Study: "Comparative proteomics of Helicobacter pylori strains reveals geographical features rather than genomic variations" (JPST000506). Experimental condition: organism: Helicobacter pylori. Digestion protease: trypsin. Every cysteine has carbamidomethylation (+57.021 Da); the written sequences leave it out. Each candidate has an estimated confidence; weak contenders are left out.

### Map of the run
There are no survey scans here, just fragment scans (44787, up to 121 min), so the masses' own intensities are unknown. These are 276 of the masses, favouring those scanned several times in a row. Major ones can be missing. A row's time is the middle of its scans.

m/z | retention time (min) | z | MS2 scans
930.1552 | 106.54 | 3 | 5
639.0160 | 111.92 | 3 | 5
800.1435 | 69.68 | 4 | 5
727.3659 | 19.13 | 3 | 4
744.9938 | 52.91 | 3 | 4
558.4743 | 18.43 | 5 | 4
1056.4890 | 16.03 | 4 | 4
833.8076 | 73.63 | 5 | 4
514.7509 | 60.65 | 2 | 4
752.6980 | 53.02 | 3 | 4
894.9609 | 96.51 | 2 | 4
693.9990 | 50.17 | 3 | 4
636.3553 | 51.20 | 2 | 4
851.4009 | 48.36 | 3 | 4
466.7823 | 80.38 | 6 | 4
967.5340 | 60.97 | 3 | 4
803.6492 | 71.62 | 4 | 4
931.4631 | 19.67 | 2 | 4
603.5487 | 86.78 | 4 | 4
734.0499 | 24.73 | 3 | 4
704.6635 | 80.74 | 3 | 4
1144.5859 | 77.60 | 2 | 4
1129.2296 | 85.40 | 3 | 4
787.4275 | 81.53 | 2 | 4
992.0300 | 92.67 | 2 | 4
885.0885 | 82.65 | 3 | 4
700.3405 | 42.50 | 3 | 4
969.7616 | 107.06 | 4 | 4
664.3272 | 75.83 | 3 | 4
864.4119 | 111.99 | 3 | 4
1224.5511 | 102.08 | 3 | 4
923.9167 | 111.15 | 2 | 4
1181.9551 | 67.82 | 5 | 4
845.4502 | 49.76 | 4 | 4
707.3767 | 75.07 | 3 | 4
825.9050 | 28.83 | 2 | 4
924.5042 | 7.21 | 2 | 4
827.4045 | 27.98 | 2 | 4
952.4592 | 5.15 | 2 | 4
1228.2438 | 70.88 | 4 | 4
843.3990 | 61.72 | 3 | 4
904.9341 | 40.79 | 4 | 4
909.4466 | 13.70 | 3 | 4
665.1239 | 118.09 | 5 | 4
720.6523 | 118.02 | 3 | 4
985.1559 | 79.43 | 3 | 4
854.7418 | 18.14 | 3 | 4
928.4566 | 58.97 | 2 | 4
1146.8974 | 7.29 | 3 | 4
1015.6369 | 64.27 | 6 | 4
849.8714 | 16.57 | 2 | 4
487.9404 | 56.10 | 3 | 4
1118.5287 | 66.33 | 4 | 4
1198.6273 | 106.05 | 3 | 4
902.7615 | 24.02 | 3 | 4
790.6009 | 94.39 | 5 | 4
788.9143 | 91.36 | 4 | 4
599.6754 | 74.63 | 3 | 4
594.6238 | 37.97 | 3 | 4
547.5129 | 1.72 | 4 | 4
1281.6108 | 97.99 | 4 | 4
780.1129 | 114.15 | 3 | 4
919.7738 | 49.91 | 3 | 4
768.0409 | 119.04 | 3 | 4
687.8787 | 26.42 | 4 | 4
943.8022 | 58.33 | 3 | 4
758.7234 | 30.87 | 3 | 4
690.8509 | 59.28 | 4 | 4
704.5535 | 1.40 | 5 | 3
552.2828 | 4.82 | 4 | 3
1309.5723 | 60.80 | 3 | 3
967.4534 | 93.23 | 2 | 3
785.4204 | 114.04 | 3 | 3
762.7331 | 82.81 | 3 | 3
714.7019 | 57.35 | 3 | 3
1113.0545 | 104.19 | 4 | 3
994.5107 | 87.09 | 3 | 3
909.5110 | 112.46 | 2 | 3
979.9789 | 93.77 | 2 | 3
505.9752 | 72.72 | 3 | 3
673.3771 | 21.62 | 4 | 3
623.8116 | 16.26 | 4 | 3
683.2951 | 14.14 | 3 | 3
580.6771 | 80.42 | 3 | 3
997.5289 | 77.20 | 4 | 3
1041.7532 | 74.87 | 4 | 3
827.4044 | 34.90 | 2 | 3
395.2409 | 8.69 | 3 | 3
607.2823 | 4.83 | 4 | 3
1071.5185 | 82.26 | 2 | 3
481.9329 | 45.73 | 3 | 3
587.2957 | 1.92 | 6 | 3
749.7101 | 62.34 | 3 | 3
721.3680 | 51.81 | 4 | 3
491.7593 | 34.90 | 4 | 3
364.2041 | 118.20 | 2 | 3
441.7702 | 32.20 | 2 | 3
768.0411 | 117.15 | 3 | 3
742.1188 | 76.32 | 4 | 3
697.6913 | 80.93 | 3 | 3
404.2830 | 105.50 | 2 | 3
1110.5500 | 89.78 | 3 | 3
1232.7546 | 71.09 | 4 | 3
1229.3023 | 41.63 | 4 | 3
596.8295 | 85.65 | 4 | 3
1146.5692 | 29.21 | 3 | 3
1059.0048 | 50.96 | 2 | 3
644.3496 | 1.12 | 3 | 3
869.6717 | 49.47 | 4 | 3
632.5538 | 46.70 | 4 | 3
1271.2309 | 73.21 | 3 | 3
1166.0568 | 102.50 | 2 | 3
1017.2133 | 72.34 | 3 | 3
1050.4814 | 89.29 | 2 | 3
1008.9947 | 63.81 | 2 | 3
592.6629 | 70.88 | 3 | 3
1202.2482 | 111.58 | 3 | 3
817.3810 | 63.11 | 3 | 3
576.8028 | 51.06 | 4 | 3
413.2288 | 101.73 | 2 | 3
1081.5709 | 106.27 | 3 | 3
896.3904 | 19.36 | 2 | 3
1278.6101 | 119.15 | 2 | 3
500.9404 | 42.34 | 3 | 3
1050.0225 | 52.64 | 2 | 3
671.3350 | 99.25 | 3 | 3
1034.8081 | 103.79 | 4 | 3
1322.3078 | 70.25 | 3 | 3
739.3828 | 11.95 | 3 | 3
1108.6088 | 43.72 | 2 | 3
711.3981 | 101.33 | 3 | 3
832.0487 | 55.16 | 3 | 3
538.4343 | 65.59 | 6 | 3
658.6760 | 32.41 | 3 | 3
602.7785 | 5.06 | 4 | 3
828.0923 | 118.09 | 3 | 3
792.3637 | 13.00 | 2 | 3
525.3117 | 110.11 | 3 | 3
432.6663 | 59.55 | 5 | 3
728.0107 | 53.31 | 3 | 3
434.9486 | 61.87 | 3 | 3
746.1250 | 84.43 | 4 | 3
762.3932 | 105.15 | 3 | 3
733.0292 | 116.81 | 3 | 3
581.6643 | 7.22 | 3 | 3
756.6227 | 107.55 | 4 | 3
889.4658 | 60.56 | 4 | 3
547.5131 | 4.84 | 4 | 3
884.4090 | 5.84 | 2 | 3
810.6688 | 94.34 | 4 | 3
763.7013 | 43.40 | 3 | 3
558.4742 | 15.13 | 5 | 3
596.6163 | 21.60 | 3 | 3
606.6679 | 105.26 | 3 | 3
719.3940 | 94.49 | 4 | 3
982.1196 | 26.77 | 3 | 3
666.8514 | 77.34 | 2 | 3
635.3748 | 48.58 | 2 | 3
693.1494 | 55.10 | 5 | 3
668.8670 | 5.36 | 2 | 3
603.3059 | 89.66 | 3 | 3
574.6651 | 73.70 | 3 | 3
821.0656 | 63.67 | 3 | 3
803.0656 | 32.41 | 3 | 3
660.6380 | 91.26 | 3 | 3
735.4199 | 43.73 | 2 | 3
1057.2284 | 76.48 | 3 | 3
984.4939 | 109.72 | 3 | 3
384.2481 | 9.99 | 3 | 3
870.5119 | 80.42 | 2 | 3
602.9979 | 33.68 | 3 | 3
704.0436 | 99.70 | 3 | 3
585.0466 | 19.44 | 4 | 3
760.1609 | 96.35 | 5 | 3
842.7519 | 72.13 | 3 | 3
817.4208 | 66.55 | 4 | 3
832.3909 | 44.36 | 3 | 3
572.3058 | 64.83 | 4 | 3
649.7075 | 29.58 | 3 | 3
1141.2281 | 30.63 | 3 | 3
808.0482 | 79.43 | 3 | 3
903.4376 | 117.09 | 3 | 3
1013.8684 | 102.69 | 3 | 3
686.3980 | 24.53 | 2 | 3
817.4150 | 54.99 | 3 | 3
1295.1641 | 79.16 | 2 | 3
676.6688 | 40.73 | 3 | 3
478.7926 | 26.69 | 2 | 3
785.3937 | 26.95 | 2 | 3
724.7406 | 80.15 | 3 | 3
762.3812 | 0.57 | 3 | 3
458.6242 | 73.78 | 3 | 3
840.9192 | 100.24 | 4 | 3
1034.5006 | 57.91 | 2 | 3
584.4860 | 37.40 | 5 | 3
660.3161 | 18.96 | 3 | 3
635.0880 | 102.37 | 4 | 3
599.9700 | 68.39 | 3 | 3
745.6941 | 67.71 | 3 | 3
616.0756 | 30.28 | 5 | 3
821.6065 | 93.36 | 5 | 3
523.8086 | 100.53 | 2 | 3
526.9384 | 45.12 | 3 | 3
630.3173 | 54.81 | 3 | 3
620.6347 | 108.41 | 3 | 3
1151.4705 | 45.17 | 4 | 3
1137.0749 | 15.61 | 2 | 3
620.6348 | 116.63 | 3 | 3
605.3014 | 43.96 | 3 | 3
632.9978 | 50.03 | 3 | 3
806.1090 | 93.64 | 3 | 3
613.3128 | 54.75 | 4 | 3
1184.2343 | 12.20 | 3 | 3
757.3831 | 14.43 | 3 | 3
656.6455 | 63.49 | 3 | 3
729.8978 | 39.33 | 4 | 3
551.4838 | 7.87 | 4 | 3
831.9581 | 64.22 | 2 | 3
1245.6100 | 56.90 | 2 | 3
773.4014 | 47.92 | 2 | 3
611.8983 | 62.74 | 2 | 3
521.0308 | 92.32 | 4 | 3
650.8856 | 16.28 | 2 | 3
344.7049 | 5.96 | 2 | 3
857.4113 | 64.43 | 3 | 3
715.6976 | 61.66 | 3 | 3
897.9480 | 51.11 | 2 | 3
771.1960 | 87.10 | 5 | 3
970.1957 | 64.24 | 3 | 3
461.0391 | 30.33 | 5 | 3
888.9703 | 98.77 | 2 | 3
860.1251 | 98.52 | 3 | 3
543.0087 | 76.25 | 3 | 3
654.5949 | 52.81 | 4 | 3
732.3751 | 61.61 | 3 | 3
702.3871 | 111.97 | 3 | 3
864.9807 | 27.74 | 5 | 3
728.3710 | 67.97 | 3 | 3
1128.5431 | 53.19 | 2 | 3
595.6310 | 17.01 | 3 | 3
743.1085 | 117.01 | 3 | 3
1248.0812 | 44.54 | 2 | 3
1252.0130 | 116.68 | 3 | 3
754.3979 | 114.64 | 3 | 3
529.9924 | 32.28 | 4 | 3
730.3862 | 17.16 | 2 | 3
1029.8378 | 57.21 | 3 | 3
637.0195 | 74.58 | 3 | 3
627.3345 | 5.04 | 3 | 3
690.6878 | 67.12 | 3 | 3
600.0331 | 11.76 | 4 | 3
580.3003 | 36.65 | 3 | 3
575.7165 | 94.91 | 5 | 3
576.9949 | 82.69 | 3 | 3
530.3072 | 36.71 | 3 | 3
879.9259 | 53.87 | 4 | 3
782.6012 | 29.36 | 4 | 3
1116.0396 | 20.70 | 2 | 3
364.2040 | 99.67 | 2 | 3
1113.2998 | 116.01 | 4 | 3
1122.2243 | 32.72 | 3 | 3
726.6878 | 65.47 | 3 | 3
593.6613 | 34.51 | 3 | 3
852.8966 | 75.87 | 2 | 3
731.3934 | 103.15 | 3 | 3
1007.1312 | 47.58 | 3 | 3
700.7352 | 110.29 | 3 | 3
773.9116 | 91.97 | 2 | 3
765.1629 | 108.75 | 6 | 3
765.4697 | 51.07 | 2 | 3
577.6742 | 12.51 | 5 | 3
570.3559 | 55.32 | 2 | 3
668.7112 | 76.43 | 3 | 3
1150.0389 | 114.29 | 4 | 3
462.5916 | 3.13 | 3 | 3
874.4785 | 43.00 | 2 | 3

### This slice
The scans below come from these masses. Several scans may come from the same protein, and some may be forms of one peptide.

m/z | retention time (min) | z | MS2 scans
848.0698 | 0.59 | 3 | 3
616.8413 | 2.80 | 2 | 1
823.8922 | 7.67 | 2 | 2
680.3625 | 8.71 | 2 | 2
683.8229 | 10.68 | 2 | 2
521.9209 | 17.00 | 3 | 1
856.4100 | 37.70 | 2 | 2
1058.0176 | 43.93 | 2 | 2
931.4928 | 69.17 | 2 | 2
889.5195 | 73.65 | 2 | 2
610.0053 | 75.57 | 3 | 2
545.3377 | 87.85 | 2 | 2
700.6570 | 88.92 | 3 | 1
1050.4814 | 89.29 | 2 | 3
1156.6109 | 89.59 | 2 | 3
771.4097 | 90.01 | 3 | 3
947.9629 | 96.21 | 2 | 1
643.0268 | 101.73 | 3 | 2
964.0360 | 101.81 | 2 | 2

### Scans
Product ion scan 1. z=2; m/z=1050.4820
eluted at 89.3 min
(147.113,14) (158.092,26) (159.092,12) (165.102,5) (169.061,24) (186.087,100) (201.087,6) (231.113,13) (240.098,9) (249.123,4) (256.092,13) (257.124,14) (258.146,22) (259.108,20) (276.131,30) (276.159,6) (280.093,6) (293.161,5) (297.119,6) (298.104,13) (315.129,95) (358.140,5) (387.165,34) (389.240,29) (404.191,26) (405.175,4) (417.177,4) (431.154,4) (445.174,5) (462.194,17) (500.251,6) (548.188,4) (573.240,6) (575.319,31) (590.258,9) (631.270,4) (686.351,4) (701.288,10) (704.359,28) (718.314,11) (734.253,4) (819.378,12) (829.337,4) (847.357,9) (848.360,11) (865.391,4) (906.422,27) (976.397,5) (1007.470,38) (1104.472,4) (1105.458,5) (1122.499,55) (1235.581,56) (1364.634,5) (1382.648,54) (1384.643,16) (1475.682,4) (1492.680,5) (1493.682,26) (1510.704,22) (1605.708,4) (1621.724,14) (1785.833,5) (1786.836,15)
Explained peaks:
* 147.113 = y1
* 158.092 = a2
* 159.092 = imm(W)
* 169.061 = b2-NH3
* 186.087 = b2
* 201.087 = int AE
* 257.124 = int QQ
* 258.146 = y2-H2O
* 276.131 = int FQ
* 276.159 = y2
* 297.119 = b3-H2O
* 298.104 = b3-NH3
* 315.129 = b3
* 387.165 = int EFQ-H2O
* 389.240 = y3
* 404.191 = int FQQ
* 405.175 = int EFQ
* 431.154 = int DEW
* 445.174 = b4-NH3
* 462.194 = b4
* 575.319 = y4
* 590.258 = b5
* 686.351 = y5-H2O
* 701.288 = b6-NH3
* 704.359 = y5
* 718.314 = b6
* 848.360 = b7-NH3
* 865.391 = b7
* 906.422 = y7
* 1007.470 = y8
* 1105.458 = y9-NH3
* 1122.499 = y9
* 1235.581 = y10
* 1364.634 = y11-H2O
* 1382.648 = y11
* 1492.680 = y12-H2O
* 1493.682 = y12-NH3
* 1510.704 = y12
* 1621.724 = y13-NH3
* 1785.833 = y14
Possible peptides: {"NAEFQQFLDTSDEWIEK": 0.99}
Source protein: Beta-ketoacyl-[acyl-carrier-protein] synthase III (fabH, A0AAW9KNH3)

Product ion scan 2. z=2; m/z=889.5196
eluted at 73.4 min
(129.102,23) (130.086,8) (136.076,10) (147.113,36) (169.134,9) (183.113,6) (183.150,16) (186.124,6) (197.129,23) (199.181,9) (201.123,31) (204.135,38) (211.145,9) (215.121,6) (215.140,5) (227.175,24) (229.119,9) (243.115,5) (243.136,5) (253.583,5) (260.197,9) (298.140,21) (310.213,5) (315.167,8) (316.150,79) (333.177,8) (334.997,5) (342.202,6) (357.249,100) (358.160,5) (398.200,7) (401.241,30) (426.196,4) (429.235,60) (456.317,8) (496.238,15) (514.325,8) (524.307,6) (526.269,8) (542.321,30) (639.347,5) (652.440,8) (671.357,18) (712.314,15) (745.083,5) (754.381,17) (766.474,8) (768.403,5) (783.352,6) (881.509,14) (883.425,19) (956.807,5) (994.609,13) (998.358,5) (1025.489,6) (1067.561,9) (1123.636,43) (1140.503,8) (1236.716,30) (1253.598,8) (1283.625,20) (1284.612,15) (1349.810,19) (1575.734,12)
Explained peaks:
* 129.102 = y1-H2O
* 130.086 = y1-NH3
* 147.113 = y1
* 169.134 = int PV-CO
* 183.113 = b2-H2O
* 183.150 = int PL-CO
* 197.129 = int PV
* 199.181 = int IL-CO
* 201.123 = b2
* 211.145 = int PL
* 215.140 = int IE-CO
* 227.175 = int IL
* 229.119 = int DI
* 243.136 = int IE
* 260.197 = y2
* 298.140 = b3-H2O
* 310.213 = int VPL
* 316.150 = b3
* 342.202 = int DIL
* 357.249 = y3
* 358.160 = int EID
* 401.241 = a4
* 426.196 = int DNPV
* 429.235 = b4
* 456.317 = y4
* 514.325 = a5
* 524.307 = b5-H2O
* 542.321 = b5
* 652.440 = y6
* 881.509 = y8
* 1123.636 = y10
* 1236.716 = y11
* 1349.810 = y12
Possible peptides: {"ISDILIEIDNPVVPLK": 0.99}
Source protein: Outer membrane protein assembly factor BamA (bamA, O25369)

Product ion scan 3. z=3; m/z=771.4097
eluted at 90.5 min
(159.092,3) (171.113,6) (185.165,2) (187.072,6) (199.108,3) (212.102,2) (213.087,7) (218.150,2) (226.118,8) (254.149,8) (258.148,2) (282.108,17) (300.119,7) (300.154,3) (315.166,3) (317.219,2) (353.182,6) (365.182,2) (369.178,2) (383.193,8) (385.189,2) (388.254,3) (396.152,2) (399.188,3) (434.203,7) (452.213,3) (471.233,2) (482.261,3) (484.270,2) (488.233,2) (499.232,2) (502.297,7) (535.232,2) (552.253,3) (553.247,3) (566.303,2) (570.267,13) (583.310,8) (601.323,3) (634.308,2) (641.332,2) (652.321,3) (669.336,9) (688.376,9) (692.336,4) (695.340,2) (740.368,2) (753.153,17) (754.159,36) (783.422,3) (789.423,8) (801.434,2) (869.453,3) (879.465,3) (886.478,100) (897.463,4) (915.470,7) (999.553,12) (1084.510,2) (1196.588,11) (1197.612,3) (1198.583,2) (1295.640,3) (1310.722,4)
Explained peaks:
* 159.092 = imm(W)
* 171.113 = int GI
* 187.072 = b2
* 199.108 = int PT
* 212.102 = int NP
* 213.087 = int PD
* 218.150 = y2
* 282.108 = int PDS-H2O
* 300.119 = int PDS
* 300.154 = b3
* 315.166 = int SLN
* 317.219 = y3
* 383.193 = b4-H2O
* 385.189 = int PTW
* 388.254 = y4
* 399.188 = int PDSV
* 471.233 = int WNAV
* 488.233 = b5
* 499.232 = int PTWN
* 502.297 = y5
* 570.267 = int PTWNA
* 583.310 = b6-H2O
* 601.323 = b6
* 669.336 = int PTWNAV
* 783.422 = b8-H2O
* 789.423 = y7
* 801.434 = b8
* 869.453 = y8-NH3
* 886.478 = y8
* 897.463 = b9-H2O
* 915.470 = b9
* 999.553 = y9
* 1196.588 = b12-H2O
* 1197.612 = b12-H2O M+1
* 1295.640 = b13-H2O
Possible peptides: {"EGITSISLNPDSVIPTWNAVAK": 0.99}
Source protein: Phosphoenolpyruvate synthase (ppsA, Q9ZMV4)

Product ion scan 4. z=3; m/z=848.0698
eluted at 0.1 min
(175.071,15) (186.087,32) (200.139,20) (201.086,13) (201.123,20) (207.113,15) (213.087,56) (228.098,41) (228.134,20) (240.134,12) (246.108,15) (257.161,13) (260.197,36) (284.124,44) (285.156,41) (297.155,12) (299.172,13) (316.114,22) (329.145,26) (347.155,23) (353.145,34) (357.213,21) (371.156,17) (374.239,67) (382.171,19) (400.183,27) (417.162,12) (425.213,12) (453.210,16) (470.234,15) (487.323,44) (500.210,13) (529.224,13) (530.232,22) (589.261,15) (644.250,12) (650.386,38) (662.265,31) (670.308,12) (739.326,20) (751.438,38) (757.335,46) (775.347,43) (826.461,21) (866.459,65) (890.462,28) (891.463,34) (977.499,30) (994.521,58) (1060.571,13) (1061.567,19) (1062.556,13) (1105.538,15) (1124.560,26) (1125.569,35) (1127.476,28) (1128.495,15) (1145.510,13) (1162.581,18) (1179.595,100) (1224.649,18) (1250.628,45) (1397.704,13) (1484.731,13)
Explained peaks:
* 175.071 = b2
* 186.087 = int GQ
* 200.139 = int LN-CO
* 201.086 = int AE
* 213.087 = int PD
* 228.098 = b3-H2O
* 228.134 = int LN
* 246.108 = b3
* 260.197 = y2
* 284.124 = int PDA
* 316.114 = int AED
* 329.145 = b4-H2O
* 347.155 = b4
* 357.213 = y3-NH3
* 371.156 = int PDAS
* 374.239 = y3
* 400.183 = b5-H2O
* 417.162 = int TAED
* 487.323 = y4
* 529.224 = b6-H2O
* 589.261 = int PDASFA
* 644.250 = b7-H2O
* 650.386 = y5
* 662.265 = b7
* 751.438 = y6
* 757.335 = b8-H2O
* 775.347 = b8
* 866.459 = y7
* 977.499 = y8-NH3
* 994.521 = y8
* 1105.538 = y9-NH3
* 1127.476 = b12-H2O
* 1128.495 = b12-H2O M+1
* 1162.581 = y10-NH3
* 1179.595 = y10
* 1250.628 = y11
* 1397.704 = y12
* 1484.731 = y13
Possible peptides: {"SSATAEDLPDASFAGQQDTYLNIK": 0.99}
Source protein: Phosphoenolpyruvate synthase (ppsA, Q9ZMV4)

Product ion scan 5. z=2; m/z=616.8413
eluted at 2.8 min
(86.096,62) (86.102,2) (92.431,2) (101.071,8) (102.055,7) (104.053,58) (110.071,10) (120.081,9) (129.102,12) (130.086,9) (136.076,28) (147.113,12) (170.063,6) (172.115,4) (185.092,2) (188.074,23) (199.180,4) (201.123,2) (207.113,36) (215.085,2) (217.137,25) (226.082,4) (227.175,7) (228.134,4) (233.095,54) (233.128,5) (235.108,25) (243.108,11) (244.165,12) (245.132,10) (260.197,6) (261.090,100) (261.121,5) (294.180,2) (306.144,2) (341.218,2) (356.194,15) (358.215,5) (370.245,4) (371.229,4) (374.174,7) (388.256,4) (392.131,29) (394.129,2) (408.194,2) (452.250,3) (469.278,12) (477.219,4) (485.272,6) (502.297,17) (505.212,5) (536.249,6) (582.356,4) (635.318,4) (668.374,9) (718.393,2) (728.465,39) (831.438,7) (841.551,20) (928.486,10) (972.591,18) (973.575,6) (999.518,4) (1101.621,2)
Explained peaks:
* 86.096 = imm(L/I)
* 101.071 = imm(Q)
* 102.055 = imm(E)
* 104.053 = imm(M)
* 129.102 = y1-H2O
* 130.086 = y1-NH3
* 147.113 = y1
* 199.180 = int II-CO
* 217.137 = int MI-CO
* 227.175 = int II
* 228.134 = int LN
* 233.095 = a2
* 243.108 = int NQ
* 245.132 = int MI
* 260.197 = y2
* 261.090 = b2
* 341.218 = int ILN
* 356.194 = int LNQ
* 358.215 = int MII
* 370.245 = y3-H2O
* 371.229 = y3-NH3
* 374.174 = int EMI
* 388.256 = y3
* 392.131 = b3
* 469.278 = int ILNQ
* 477.219 = a4
* 485.272 = y4-NH3
* 502.297 = y4
* 505.212 = b4
* 728.465 = y6
* 841.551 = y7
* 972.591 = y8
Possible peptides: {"MEMIILNQIK": 0.99}
Source protein: Phosphoenolpyruvate synthase (ppsA, Q9ZMV4)
Looks chimeric with: AYAPYFQVFK, charge 2, m/z 617.32; its peaks: b2 235.108, y2 294.180, b3 306.144, y5 668.374, y6 831.438, y7 928.486, y8 999.518

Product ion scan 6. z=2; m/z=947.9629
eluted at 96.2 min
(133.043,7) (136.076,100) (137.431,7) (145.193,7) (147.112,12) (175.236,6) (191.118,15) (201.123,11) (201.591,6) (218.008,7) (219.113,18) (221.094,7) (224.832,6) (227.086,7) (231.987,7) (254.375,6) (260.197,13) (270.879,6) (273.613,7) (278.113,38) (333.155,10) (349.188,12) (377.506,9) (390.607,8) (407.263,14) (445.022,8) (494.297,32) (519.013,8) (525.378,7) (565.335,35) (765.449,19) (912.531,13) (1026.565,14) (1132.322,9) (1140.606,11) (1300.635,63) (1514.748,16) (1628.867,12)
Explained peaks:
* 133.043 = imm(C(cam))
* 136.076 = imm(Y)
* 147.112 = y1
* 191.118 = a2
* 201.123 = int SI
* 219.113 = b2
* 221.094 = int YG
* 260.197 = y2
* 278.113 = int YGG
* 407.263 = y3
* 494.297 = y4
* 565.335 = y5
* 765.449 = y7
* 1026.565 = y9
* 1140.606 = y10
* 1300.635 = y11
Possible peptides: {"FAYGGVCNNFSIASFLK": 0.99}
Source protein: Valyl-tRNA synthetase (HK440_01010, A0AAE7AML4)

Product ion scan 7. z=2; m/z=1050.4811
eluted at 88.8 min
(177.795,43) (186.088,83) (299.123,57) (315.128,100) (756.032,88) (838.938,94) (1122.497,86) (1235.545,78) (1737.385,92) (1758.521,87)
Same precursor as scan 1. Shared peaks include that scan's b2, b3 and y9.
Explained peaks:
* 186.088 = b2
* 315.128 = b3
* 1122.497 = y9
* 1235.545 = y10
Possible peptides: {"NAEFQQFLDTSDEWIEK": 0.90}
Source protein: Beta-ketoacyl-[acyl-carrier-protein] synthase III (fabH, A0AAW9KNH3)

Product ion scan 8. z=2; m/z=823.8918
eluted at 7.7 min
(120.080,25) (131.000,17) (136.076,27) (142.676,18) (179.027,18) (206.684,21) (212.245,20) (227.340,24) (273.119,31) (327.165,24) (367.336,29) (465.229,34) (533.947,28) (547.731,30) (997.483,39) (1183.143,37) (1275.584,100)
Explained peaks:
* 120.080 = imm(F)
* 273.119 = b4
* 997.483 = y9
* 1275.584 = y11
Possible peptides: {"GSAGVMFSIDTETGFK": 0.60, "something else": 0.40}
Source protein: Phosphoenolpyruvate synthase (ppsA, Q9ZMV4), if the peptide is right

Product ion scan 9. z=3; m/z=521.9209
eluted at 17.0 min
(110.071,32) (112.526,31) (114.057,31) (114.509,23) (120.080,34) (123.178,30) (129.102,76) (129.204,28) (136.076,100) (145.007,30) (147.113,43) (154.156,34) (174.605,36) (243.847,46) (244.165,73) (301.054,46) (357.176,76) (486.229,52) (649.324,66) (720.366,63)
Explained peaks:
* 129.102 = y1-H2O
* 136.076 = imm(Y)
* 147.113 = y1
* 244.165 = y2
* 357.176 = b3
* 649.324 = y6
* 720.366 = y7
Possible peptides: {"NEIENLMAGYANPK": 0.90}
Source protein: Phosphoenolpyruvate synthase (ppsA, Q9ZMV4)

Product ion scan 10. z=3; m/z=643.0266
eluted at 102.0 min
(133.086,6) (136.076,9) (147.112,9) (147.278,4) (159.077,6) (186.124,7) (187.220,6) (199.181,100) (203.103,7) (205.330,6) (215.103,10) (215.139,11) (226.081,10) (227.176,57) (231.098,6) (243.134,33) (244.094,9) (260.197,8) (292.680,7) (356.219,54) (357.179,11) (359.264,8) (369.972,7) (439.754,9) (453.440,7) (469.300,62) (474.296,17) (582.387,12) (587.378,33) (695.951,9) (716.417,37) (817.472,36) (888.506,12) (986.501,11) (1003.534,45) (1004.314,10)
Explained peaks:
* 147.112 = y1
* 199.181 = a2
* 203.103 = int TE-CO
* 215.103 = int VD
* 215.139 = int IE-CO
* 226.081 = int EN-H2O
* 227.176 = b2
* 231.098 = int TE
* 243.134 = int IE
* 244.094 = int EN
* 260.197 = y2
* 356.219 = b3
* 357.179 = int LEN
* 359.264 = y3
* 469.300 = b4
* 474.296 = y4
* 582.387 = b5
* 587.378 = y5
* 716.417 = y6
* 817.472 = y7
* 888.506 = y8
* 986.501 = y9-NH3
* 1003.534 = y9
Possible peptides: {"IIELLENVDATEIDVLK": 0.99}
Source protein: Phosphoenolpyruvate synthase (ppsA, Q9ZMV4)

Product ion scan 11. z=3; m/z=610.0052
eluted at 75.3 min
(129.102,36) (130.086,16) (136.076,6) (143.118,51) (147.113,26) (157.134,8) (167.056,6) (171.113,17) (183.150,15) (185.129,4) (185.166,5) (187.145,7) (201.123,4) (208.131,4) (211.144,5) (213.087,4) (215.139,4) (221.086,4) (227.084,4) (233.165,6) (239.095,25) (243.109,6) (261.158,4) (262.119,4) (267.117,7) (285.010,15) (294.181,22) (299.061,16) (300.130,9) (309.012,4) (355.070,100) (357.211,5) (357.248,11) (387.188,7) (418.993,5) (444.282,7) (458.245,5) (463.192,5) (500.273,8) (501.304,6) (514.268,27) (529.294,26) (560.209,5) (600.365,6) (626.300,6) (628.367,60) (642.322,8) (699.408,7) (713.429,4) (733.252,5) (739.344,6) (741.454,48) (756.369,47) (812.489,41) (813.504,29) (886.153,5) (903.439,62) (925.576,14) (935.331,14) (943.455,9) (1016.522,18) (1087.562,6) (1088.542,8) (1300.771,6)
Explained peaks:
* 129.102 = y1-H2O
* 130.086 = y1-NH3
* 136.076 = imm(Y)
* 143.118 = int AV-CO
* 147.113 = y1
* 157.134 = int LA-CO
* 171.113 = int AV
* 185.129 = int LA
* 233.165 = int LF-CO
* 243.109 = int NQ
* 261.158 = int LF
* 262.119 = int FN
* 294.181 = y2
* 300.130 = int NQG
* 357.211 = b3
* 387.188 = int DTAV
* 463.192 = int NQGY
* 501.304 = a5
* 514.268 = y4
* 529.294 = b5
* 600.365 = a6
* 628.367 = b6
* 642.322 = y5
* 739.344 = y6-NH3
* 741.454 = b7
* 756.369 = y6
* 812.489 = b8
* 813.504 = b8 M+1
* 903.439 = y7
* 925.576 = b9
* 1016.522 = y8
* 1087.562 = y9
Possible peptides: {"KIDTAVLALFNQGYFK": 0.99}
Source protein: Outer membrane protein assembly factor BamA (bamA, O25369)

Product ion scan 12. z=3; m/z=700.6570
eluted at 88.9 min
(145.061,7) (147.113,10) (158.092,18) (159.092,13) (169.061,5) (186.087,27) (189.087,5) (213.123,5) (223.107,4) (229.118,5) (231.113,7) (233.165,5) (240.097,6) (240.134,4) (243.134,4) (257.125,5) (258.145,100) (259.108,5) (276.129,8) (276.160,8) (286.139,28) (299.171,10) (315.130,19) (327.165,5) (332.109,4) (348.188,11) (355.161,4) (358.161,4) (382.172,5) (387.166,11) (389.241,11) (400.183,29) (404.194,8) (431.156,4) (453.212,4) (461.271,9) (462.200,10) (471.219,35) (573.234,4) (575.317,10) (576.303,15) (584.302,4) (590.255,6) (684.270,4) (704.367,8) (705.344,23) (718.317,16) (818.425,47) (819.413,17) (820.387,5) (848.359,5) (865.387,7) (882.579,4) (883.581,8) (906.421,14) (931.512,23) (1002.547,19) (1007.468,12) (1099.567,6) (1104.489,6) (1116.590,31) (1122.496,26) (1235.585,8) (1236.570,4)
The same neutral mass as scan 1, in a different charge state and at about the same time. Recurring here: scan 1's y2, y3, y4, y5, y7, y8, y9 and y10.
Explained peaks:
* 147.113 = y1
* 158.092 = a2
* 159.092 = imm(W)
* 169.061 = b2-NH3
* 186.087 = b2
* 189.087 = int TS
* 229.118 = int LD
* 243.134 = int IE
* 257.125 = int QQ
* 258.145 = y2-H2O
* 276.160 = y2
* 315.130 = b3
* 332.109 = int SDE
* 389.241 = y3
* 404.194 = int FQQ
* 431.156 = int DEW
* 462.200 = b4
* 573.234 = b5-NH3
* 575.317 = y4
* 590.255 = b5
* 704.367 = y5
* 718.317 = b6
* 848.359 = b7-NH3
* 865.387 = b7
* 906.421 = y7
* 1007.468 = y8
* 1104.489 = y9-H2O
* 1122.496 = y9
* 1235.585 = y10
* 1236.570 = y10 M+1
Possible peptides: {"NAEFQQFLDTSDEWIEK": 0.99}
Source protein: Beta-ketoacyl-[acyl-carrier-protein] synthase III (fabH, A0AAW9KNH3)

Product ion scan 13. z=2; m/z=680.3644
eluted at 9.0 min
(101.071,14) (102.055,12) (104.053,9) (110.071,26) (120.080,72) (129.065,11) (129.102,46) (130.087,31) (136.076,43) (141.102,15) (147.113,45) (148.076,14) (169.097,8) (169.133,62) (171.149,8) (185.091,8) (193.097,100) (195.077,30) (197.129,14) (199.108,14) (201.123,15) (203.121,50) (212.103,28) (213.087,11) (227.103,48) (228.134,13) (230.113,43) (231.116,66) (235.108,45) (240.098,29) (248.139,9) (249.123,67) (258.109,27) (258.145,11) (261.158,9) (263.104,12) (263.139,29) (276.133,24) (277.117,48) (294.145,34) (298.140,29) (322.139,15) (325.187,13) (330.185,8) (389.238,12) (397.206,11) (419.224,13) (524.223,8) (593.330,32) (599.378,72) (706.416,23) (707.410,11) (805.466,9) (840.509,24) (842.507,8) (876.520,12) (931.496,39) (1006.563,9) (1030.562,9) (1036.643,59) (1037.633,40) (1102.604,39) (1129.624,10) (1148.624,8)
Explained peaks:
* 101.071 = a1
* 102.055 = imm(E)
* 120.080 = imm(F)
* 129.102 = y1-H2O
* 130.087 = y1-NH3
* 147.113 = y1
* 230.113 = a2
* 240.098 = b2-H2O
* 258.109 = b2
* 258.145 = y2-H2O
* 298.140 = int PEA
* 389.238 = y3
* 397.206 = int PEAV
* 593.330 = y5
* 706.416 = y6
* 707.410 = y6 M+1
* 876.520 = y8
* 1102.604 = y10
Possible peptides: {"QEPEAVIGFLEK": 0.99}
Source protein: Septum site-determining protein MinC (minC, A0AAE7P7E5)

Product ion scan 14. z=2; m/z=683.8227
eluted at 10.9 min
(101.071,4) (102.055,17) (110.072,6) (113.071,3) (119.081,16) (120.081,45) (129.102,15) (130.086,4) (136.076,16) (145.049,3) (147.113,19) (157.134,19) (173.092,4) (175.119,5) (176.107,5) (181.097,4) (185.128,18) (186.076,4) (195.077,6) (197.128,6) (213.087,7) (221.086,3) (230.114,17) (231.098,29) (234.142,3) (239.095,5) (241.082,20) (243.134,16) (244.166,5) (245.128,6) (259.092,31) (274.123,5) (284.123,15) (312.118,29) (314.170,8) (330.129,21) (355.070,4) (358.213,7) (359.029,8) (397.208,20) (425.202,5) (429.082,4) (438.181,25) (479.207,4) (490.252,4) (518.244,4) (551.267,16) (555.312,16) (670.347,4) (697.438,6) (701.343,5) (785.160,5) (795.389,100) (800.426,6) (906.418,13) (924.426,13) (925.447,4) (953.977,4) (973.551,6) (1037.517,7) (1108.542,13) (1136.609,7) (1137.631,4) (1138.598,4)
Explained peaks:
* 102.055 = a1
* 120.081 = imm(F)
* 129.102 = y1-H2O
* 130.086 = y1-NH3
* 147.113 = y1
* 157.134 = int AL-CO
* 185.128 = int AL
* 231.098 = a2
* 241.082 = b2-H2O
* 243.134 = int LE
* 245.128 = int PF
* 259.092 = b2
* 274.123 = int LC
* 312.118 = b3-H2O
* 314.170 = int EAL
* 330.129 = b3
* 358.213 = int PFL
* 425.202 = b4-H2O
* 438.181 = y3
* 518.244 = int PFLC
* 551.267 = y4
* 795.389 = y6
* 906.418 = y7-H2O
* 924.426 = y7
* 1037.517 = y8
* 1108.542 = y9
Possible peptides: {"EEALEPFLCMK": 0.99}
Source protein: Beta-ketoacyl-[acyl-carrier-protein] synthase III (fabH, A0AAW9KNH3)

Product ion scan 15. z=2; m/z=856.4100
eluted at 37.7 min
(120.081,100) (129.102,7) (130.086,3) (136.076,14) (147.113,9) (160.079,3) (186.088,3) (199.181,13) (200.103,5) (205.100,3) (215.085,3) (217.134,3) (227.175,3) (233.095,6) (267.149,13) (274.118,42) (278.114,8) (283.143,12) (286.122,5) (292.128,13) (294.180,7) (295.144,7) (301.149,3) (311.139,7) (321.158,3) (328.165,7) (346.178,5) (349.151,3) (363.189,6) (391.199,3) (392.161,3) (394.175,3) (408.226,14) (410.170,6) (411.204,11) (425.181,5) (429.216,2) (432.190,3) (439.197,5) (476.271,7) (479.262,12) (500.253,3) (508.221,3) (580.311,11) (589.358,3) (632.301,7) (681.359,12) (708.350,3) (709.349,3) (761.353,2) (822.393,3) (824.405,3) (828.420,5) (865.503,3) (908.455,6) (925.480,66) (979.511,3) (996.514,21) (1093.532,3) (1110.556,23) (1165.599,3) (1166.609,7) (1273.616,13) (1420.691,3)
Explained peaks:
* 120.081 = imm(F)
* 129.102 = y1-H2O
* 130.086 = y1-NH3
* 136.076 = imm(Y)
* 147.113 = y1
* 186.088 = int NA
* 267.149 = int FF-CO
* 274.118 = b3-H2O
* 278.114 = int YN
* 283.143 = int NAP
* 292.128 = b3
* 294.180 = y2
* 295.144 = int FF
* 311.139 = int FY
* 328.165 = int PFT-H2O
* 346.178 = int PFT
* 349.151 = int YNA
* 391.199 = y3-NH3
* 408.226 = y3
* 411.204 = a4
* 425.181 = int FYN
* 439.197 = b4
* 479.262 = y4
* 580.311 = y5
* 632.301 = int PFTTAN
* 681.359 = y6
* 828.420 = y7
* 908.455 = y8-NH3
* 925.480 = y8
* 996.514 = y9
* 1093.532 = y10-NH3
* 1110.556 = y10
* 1273.616 = y11
* 1420.691 = y12
Possible peptides: {"GSFFYNAPFTTANFK": 0.99}
Source protein: a variant or close relative of Outer membrane protein assembly factor BamA (bamA, O25369)

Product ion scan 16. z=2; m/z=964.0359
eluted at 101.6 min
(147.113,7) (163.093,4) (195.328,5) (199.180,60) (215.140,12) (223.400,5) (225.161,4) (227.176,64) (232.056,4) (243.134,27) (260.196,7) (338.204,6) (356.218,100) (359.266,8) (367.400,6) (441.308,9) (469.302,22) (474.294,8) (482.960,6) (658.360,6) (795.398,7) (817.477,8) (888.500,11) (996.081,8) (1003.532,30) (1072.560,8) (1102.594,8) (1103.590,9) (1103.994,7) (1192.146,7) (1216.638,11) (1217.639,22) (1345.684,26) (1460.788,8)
Same neutral mass as scan 10, in a different charge state and at about the same time. Shared peaks include scan 10's b4, y1, y2, y3, y4, y7, y8 and y9.
Explained peaks:
* 147.113 = y1
* 199.180 = a2
* 215.140 = int IE-CO
* 227.176 = b2
* 243.134 = int IE
* 260.196 = y2
* 338.204 = b3-H2O
* 356.218 = b3
* 359.266 = y3
* 441.308 = a4
* 469.302 = b4
* 474.294 = y4
* 817.477 = y7
* 888.500 = y8
* 1003.532 = y9
* 1102.594 = y10
* 1103.590 = y10 M+1
* 1216.638 = y11
* 1345.684 = y12
Possible peptides: {"IIELLENVDATEIDVLK": 0.99}
Source protein: Phosphoenolpyruvate synthase (ppsA, Q9ZMV4)

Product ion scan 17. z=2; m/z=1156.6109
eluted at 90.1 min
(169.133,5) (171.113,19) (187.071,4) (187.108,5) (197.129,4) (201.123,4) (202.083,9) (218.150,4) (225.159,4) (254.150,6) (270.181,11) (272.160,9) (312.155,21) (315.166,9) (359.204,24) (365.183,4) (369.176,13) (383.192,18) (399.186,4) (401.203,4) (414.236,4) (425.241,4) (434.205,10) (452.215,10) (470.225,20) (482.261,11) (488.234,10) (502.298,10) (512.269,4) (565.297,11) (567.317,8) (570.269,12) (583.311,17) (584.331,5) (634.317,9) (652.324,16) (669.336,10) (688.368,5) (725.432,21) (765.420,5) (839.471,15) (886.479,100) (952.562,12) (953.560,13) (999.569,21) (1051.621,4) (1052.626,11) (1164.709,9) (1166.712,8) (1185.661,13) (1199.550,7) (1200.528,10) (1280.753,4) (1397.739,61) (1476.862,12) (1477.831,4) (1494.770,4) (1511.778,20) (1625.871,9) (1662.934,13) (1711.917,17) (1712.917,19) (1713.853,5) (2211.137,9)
The same neutral mass as scan 3, at another charge and at about the same time. The peaks in common include scan 3's b2, b5, y2, y5, y8 and y9.
Explained peaks:
* 171.113 = int GI
* 187.071 = b2
* 187.108 = int SV
* 201.123 = y2-NH3
* 218.150 = y2
* 272.160 = a3
* 315.166 = int SLN
* 383.192 = b4-H2O
* 399.186 = int PDSV
* 401.203 = b4
* 470.225 = b5-H2O
* 488.234 = b5
* 502.298 = y5
* 512.269 = int PDSVI
* 570.269 = int PTWNA
* 583.311 = b6-H2O
* 584.331 = y11-H2O²⁺
* 669.336 = int PTWNAV
* 886.479 = y8
* 999.569 = y9
* 1185.661 = y11
* 1397.739 = y13
* 1494.770 = y14-NH3
* 1511.778 = y14
* 1711.917 = y16
* 1712.917 = y16 M+1
Possible peptides: {"EGITSISLNPDSVIPTWNAVAK": 0.99}
Source protein: Phosphoenolpyruvate synthase (ppsA, Q9ZMV4)

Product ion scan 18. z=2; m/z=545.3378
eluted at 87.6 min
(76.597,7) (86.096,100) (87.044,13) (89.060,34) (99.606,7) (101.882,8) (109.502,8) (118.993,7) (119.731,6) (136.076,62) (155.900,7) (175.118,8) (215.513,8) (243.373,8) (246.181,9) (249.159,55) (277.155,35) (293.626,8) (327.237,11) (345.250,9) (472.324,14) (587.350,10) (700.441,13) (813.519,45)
Explained peaks:
* 86.096 = imm(L/I)
* 136.076 = imm(Y)
* 175.118 = y1
* 249.159 = a2
* 277.155 = b2
* 472.324 = y4
* 587.350 = y5
* 700.441 = y6
* 813.519 = y7
Possible peptides: {"YLLIDLIAR": 0.99}
Source protein: Outer membrane protein assembly factor BamA (bamA, O25369)

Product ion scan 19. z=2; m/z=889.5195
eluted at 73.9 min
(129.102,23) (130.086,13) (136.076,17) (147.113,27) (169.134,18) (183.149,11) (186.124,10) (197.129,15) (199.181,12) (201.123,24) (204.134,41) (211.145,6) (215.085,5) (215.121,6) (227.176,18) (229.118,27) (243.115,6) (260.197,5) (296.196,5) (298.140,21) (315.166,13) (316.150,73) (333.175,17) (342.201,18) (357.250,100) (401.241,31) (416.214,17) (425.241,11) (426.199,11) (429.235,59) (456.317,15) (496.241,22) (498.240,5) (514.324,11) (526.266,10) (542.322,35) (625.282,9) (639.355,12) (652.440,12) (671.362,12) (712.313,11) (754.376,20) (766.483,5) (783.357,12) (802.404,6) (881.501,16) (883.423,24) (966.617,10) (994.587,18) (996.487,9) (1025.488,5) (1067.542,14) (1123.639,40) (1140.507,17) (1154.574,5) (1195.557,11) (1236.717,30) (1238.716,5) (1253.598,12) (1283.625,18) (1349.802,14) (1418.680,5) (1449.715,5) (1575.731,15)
The same precursor as scan 2. The peaks in common include scan 2's y2, y3, y4, y6, y8, y10, y11 and y12.
Explained peaks:
* 129.102 = y1-H2O
* 130.086 = y1-NH3
* 147.113 = y1
* 169.134 = int PV-CO
* 183.149 = int PL-CO
* 197.129 = int PV
* 199.181 = int IL-CO
* 201.123 = b2
* 211.145 = int PL
* 227.176 = int IL
* 229.118 = int DI
* 260.197 = y2
* 296.196 = int PVV
* 298.140 = b3-H2O
* 316.150 = b3
* 342.201 = int DIL
* 357.250 = y3
* 401.241 = a4
* 426.199 = int DNPV
* 429.235 = b4
* 456.317 = y4
* 514.324 = a5
* 542.322 = b5
* 652.440 = y6
* 766.483 = y7
* 881.501 = y8
* 994.587 = y9
* 1123.639 = y10
* 1236.717 = y11
* 1349.802 = y12
Possible peptides: {"ISDILIEIDNPVVPLK": 0.99}
Source protein: Outer membrane protein assembly factor BamA (bamA, O25369)

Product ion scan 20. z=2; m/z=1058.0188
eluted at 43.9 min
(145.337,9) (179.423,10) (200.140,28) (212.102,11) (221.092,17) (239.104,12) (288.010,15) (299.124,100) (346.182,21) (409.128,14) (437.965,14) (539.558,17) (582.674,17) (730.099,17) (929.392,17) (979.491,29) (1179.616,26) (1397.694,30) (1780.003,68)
Explained peaks:
* 200.140 = a2
* 346.182 = y4
* 979.491 = y10
* 1179.616 = y12
* 1397.694 = y14
Possible peptides: {"NLFGTGQSMSLYANIATGGGR": 0.60, "something else": 0.40}
Source protein: Outer membrane protein assembly factor BamA (bamA, O25369), if the peptide is right

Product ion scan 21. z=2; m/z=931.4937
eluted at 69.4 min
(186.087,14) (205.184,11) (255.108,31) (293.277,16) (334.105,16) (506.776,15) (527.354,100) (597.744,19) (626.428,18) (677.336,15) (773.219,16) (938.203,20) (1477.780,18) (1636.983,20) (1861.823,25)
Explained peaks:
* 186.087 = b2
* 255.108 = b3-H2O
* 334.105 = int GEM[Oxidation]
* 527.354 = y5
* 626.428 = y6
Possible peptides: {"NASIGEM[Oxidation]FQELVPIGIK": 0.60, "something else": 0.40}
Source protein: Phosphoenolpyruvate synthase (ppsA, Q9ZMV4), if the peptide is right

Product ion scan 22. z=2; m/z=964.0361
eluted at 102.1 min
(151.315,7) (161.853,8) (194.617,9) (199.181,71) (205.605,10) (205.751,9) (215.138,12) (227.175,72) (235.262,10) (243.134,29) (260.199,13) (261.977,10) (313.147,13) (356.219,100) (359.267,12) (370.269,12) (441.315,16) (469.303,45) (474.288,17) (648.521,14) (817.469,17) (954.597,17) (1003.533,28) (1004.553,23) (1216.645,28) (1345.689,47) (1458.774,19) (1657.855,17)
Same neutral mass as scan 10, at another charge and at about the same time. Shared peaks include scan 10's b2, b3, b4, y2, y3, y4, y7 and y9.
Explained peaks:
* 199.181 = a2
* 215.138 = int IE-CO
* 227.175 = b2
* 243.134 = int IE
* 260.199 = y2
* 356.219 = b3
* 359.267 = y3
* 441.315 = a4
* 469.303 = b4
* 474.288 = y4
* 817.469 = y7
* 1003.533 = y9
* 1004.553 = y9 M+1
* 1216.645 = y11
* 1345.689 = y12
* 1458.774 = y13
Possible peptides: {"IIELLENVDATEIDVLK": 0.99}
Source protein: Phosphoenolpyruvate synthase (ppsA, Q9ZMV4)

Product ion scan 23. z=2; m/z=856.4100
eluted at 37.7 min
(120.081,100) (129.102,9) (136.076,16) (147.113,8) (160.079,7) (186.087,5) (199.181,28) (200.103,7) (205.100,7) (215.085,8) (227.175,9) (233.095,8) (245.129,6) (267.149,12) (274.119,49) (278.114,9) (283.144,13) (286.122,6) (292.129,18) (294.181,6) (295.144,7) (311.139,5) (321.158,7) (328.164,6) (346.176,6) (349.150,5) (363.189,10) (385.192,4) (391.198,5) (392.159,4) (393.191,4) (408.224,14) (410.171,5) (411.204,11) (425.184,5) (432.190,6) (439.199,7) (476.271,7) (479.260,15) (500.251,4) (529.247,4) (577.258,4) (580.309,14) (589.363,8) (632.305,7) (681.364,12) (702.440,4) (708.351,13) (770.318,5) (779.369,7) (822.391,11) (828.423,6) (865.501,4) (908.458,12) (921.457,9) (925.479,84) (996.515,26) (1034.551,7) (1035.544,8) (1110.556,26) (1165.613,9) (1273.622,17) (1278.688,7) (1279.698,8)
Same precursor as scan 15 and at about the same time. Recurring here: scan 15's y3, y4, y5, y7, y8, y9, y10 and y11.
Explained peaks:
* 120.081 = imm(F)
* 129.102 = y1-H2O
* 136.076 = imm(Y)
* 147.113 = y1
* 186.087 = int NA
* 245.129 = int PF
* 267.149 = int FF-CO
* 274.119 = b3-H2O
* 278.114 = int YN
* 283.144 = int NAP
* 292.129 = b3
* 294.181 = y2
* 295.144 = int FF
* 311.139 = int FY
* 328.164 = int PFT-H2O
* 346.176 = int PFT
* 349.150 = int YNA
* 391.198 = y3-NH3
* 408.224 = y3
* 411.204 = a4
* 425.184 = int FYN
* 439.199 = b4
* 479.260 = y4
* 580.309 = y5
* 632.305 = int PFTTAN
* 770.318 = b7-NH3
* 828.423 = y7
* 908.458 = y8-NH3
* 925.479 = y8
* 996.515 = y9
* 1110.556 = y10
* 1273.622 = y11
Possible peptides: {"GSFFYNAPFTTANFK": 0.99}
Source protein: a variant or close relative of Outer membrane protein assembly factor BamA (bamA, O25369)

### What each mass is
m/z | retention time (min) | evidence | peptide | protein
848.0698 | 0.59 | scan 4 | SSATAEDLPDASFAGQQDTYLNIK | ppsA
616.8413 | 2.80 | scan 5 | MEMIILNQIK | ppsA
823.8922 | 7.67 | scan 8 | GSAGVMFSIDTETGFK (uncertain) | ppsA, if the peptide is right
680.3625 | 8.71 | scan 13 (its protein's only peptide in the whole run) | QEPEAVIGFLEK | minC (rests on one peptide)
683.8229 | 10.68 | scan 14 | EEALEPFLCMK | fabH
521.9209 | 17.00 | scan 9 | NEIENLMAGYANPK | ppsA
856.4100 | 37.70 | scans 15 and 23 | GSFFYNAPFTTANFK | a variant or close relative of bamA
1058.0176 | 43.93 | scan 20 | NLFGTGQSMSLYANIATGGGR (uncertain) | bamA, if the peptide is right
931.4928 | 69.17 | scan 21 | NASIGEM[Oxidation]FQELVPIGIK (uncertain) | ppsA, if the peptide is right
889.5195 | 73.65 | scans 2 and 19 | ISDILIEIDNPVVPLK | bamA
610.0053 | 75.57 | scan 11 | KIDTAVLALFNQGYFK | bamA
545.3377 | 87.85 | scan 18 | YLLIDLIAR | bamA
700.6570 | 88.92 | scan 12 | NAEFQQFLDTSDEWIEK | fabH
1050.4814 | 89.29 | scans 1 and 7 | NAEFQQFLDTSDEWIEK | fabH
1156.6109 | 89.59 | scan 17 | EGITSISLNPDSVIPTWNAVAK | ppsA
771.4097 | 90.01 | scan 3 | EGITSISLNPDSVIPTWNAVAK | ppsA
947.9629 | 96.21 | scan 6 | FAYGGVCNNFSIASFLK | Valyl-tRNA synthetase (A0AAE7AML4)
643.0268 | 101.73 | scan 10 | IIELLENVDATEIDVLK | ppsA
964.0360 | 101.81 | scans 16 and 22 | IIELLENVDATEIDVLK | ppsA

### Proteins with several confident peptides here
- Scans 1, 7, 12 and 14: 2 peptides of Beta-ketoacyl-[acyl-carrier-protein] synthase III (fabH, A0AAW9KNH3). These scans cover residues 21-37 and 209-219 of its 331 residues.
- Scans 2, 11, 15, 18, 19 and 23: 4 peptides of Outer membrane protein assembly factor BamA (bamA, O25369) or of its close relatives. Scan 20 may belong here too.
- Scans 3, 4, 5, 9, 10, 16, 17 and 22: 5 peptides of Phosphoenolpyruvate synthase (ppsA, Q9ZMV4). These scans cover residues 63-79, 124-147, 521-530, 549-562 and 778-799 of its 812 residues. Scans 8 and 21 may belong here too.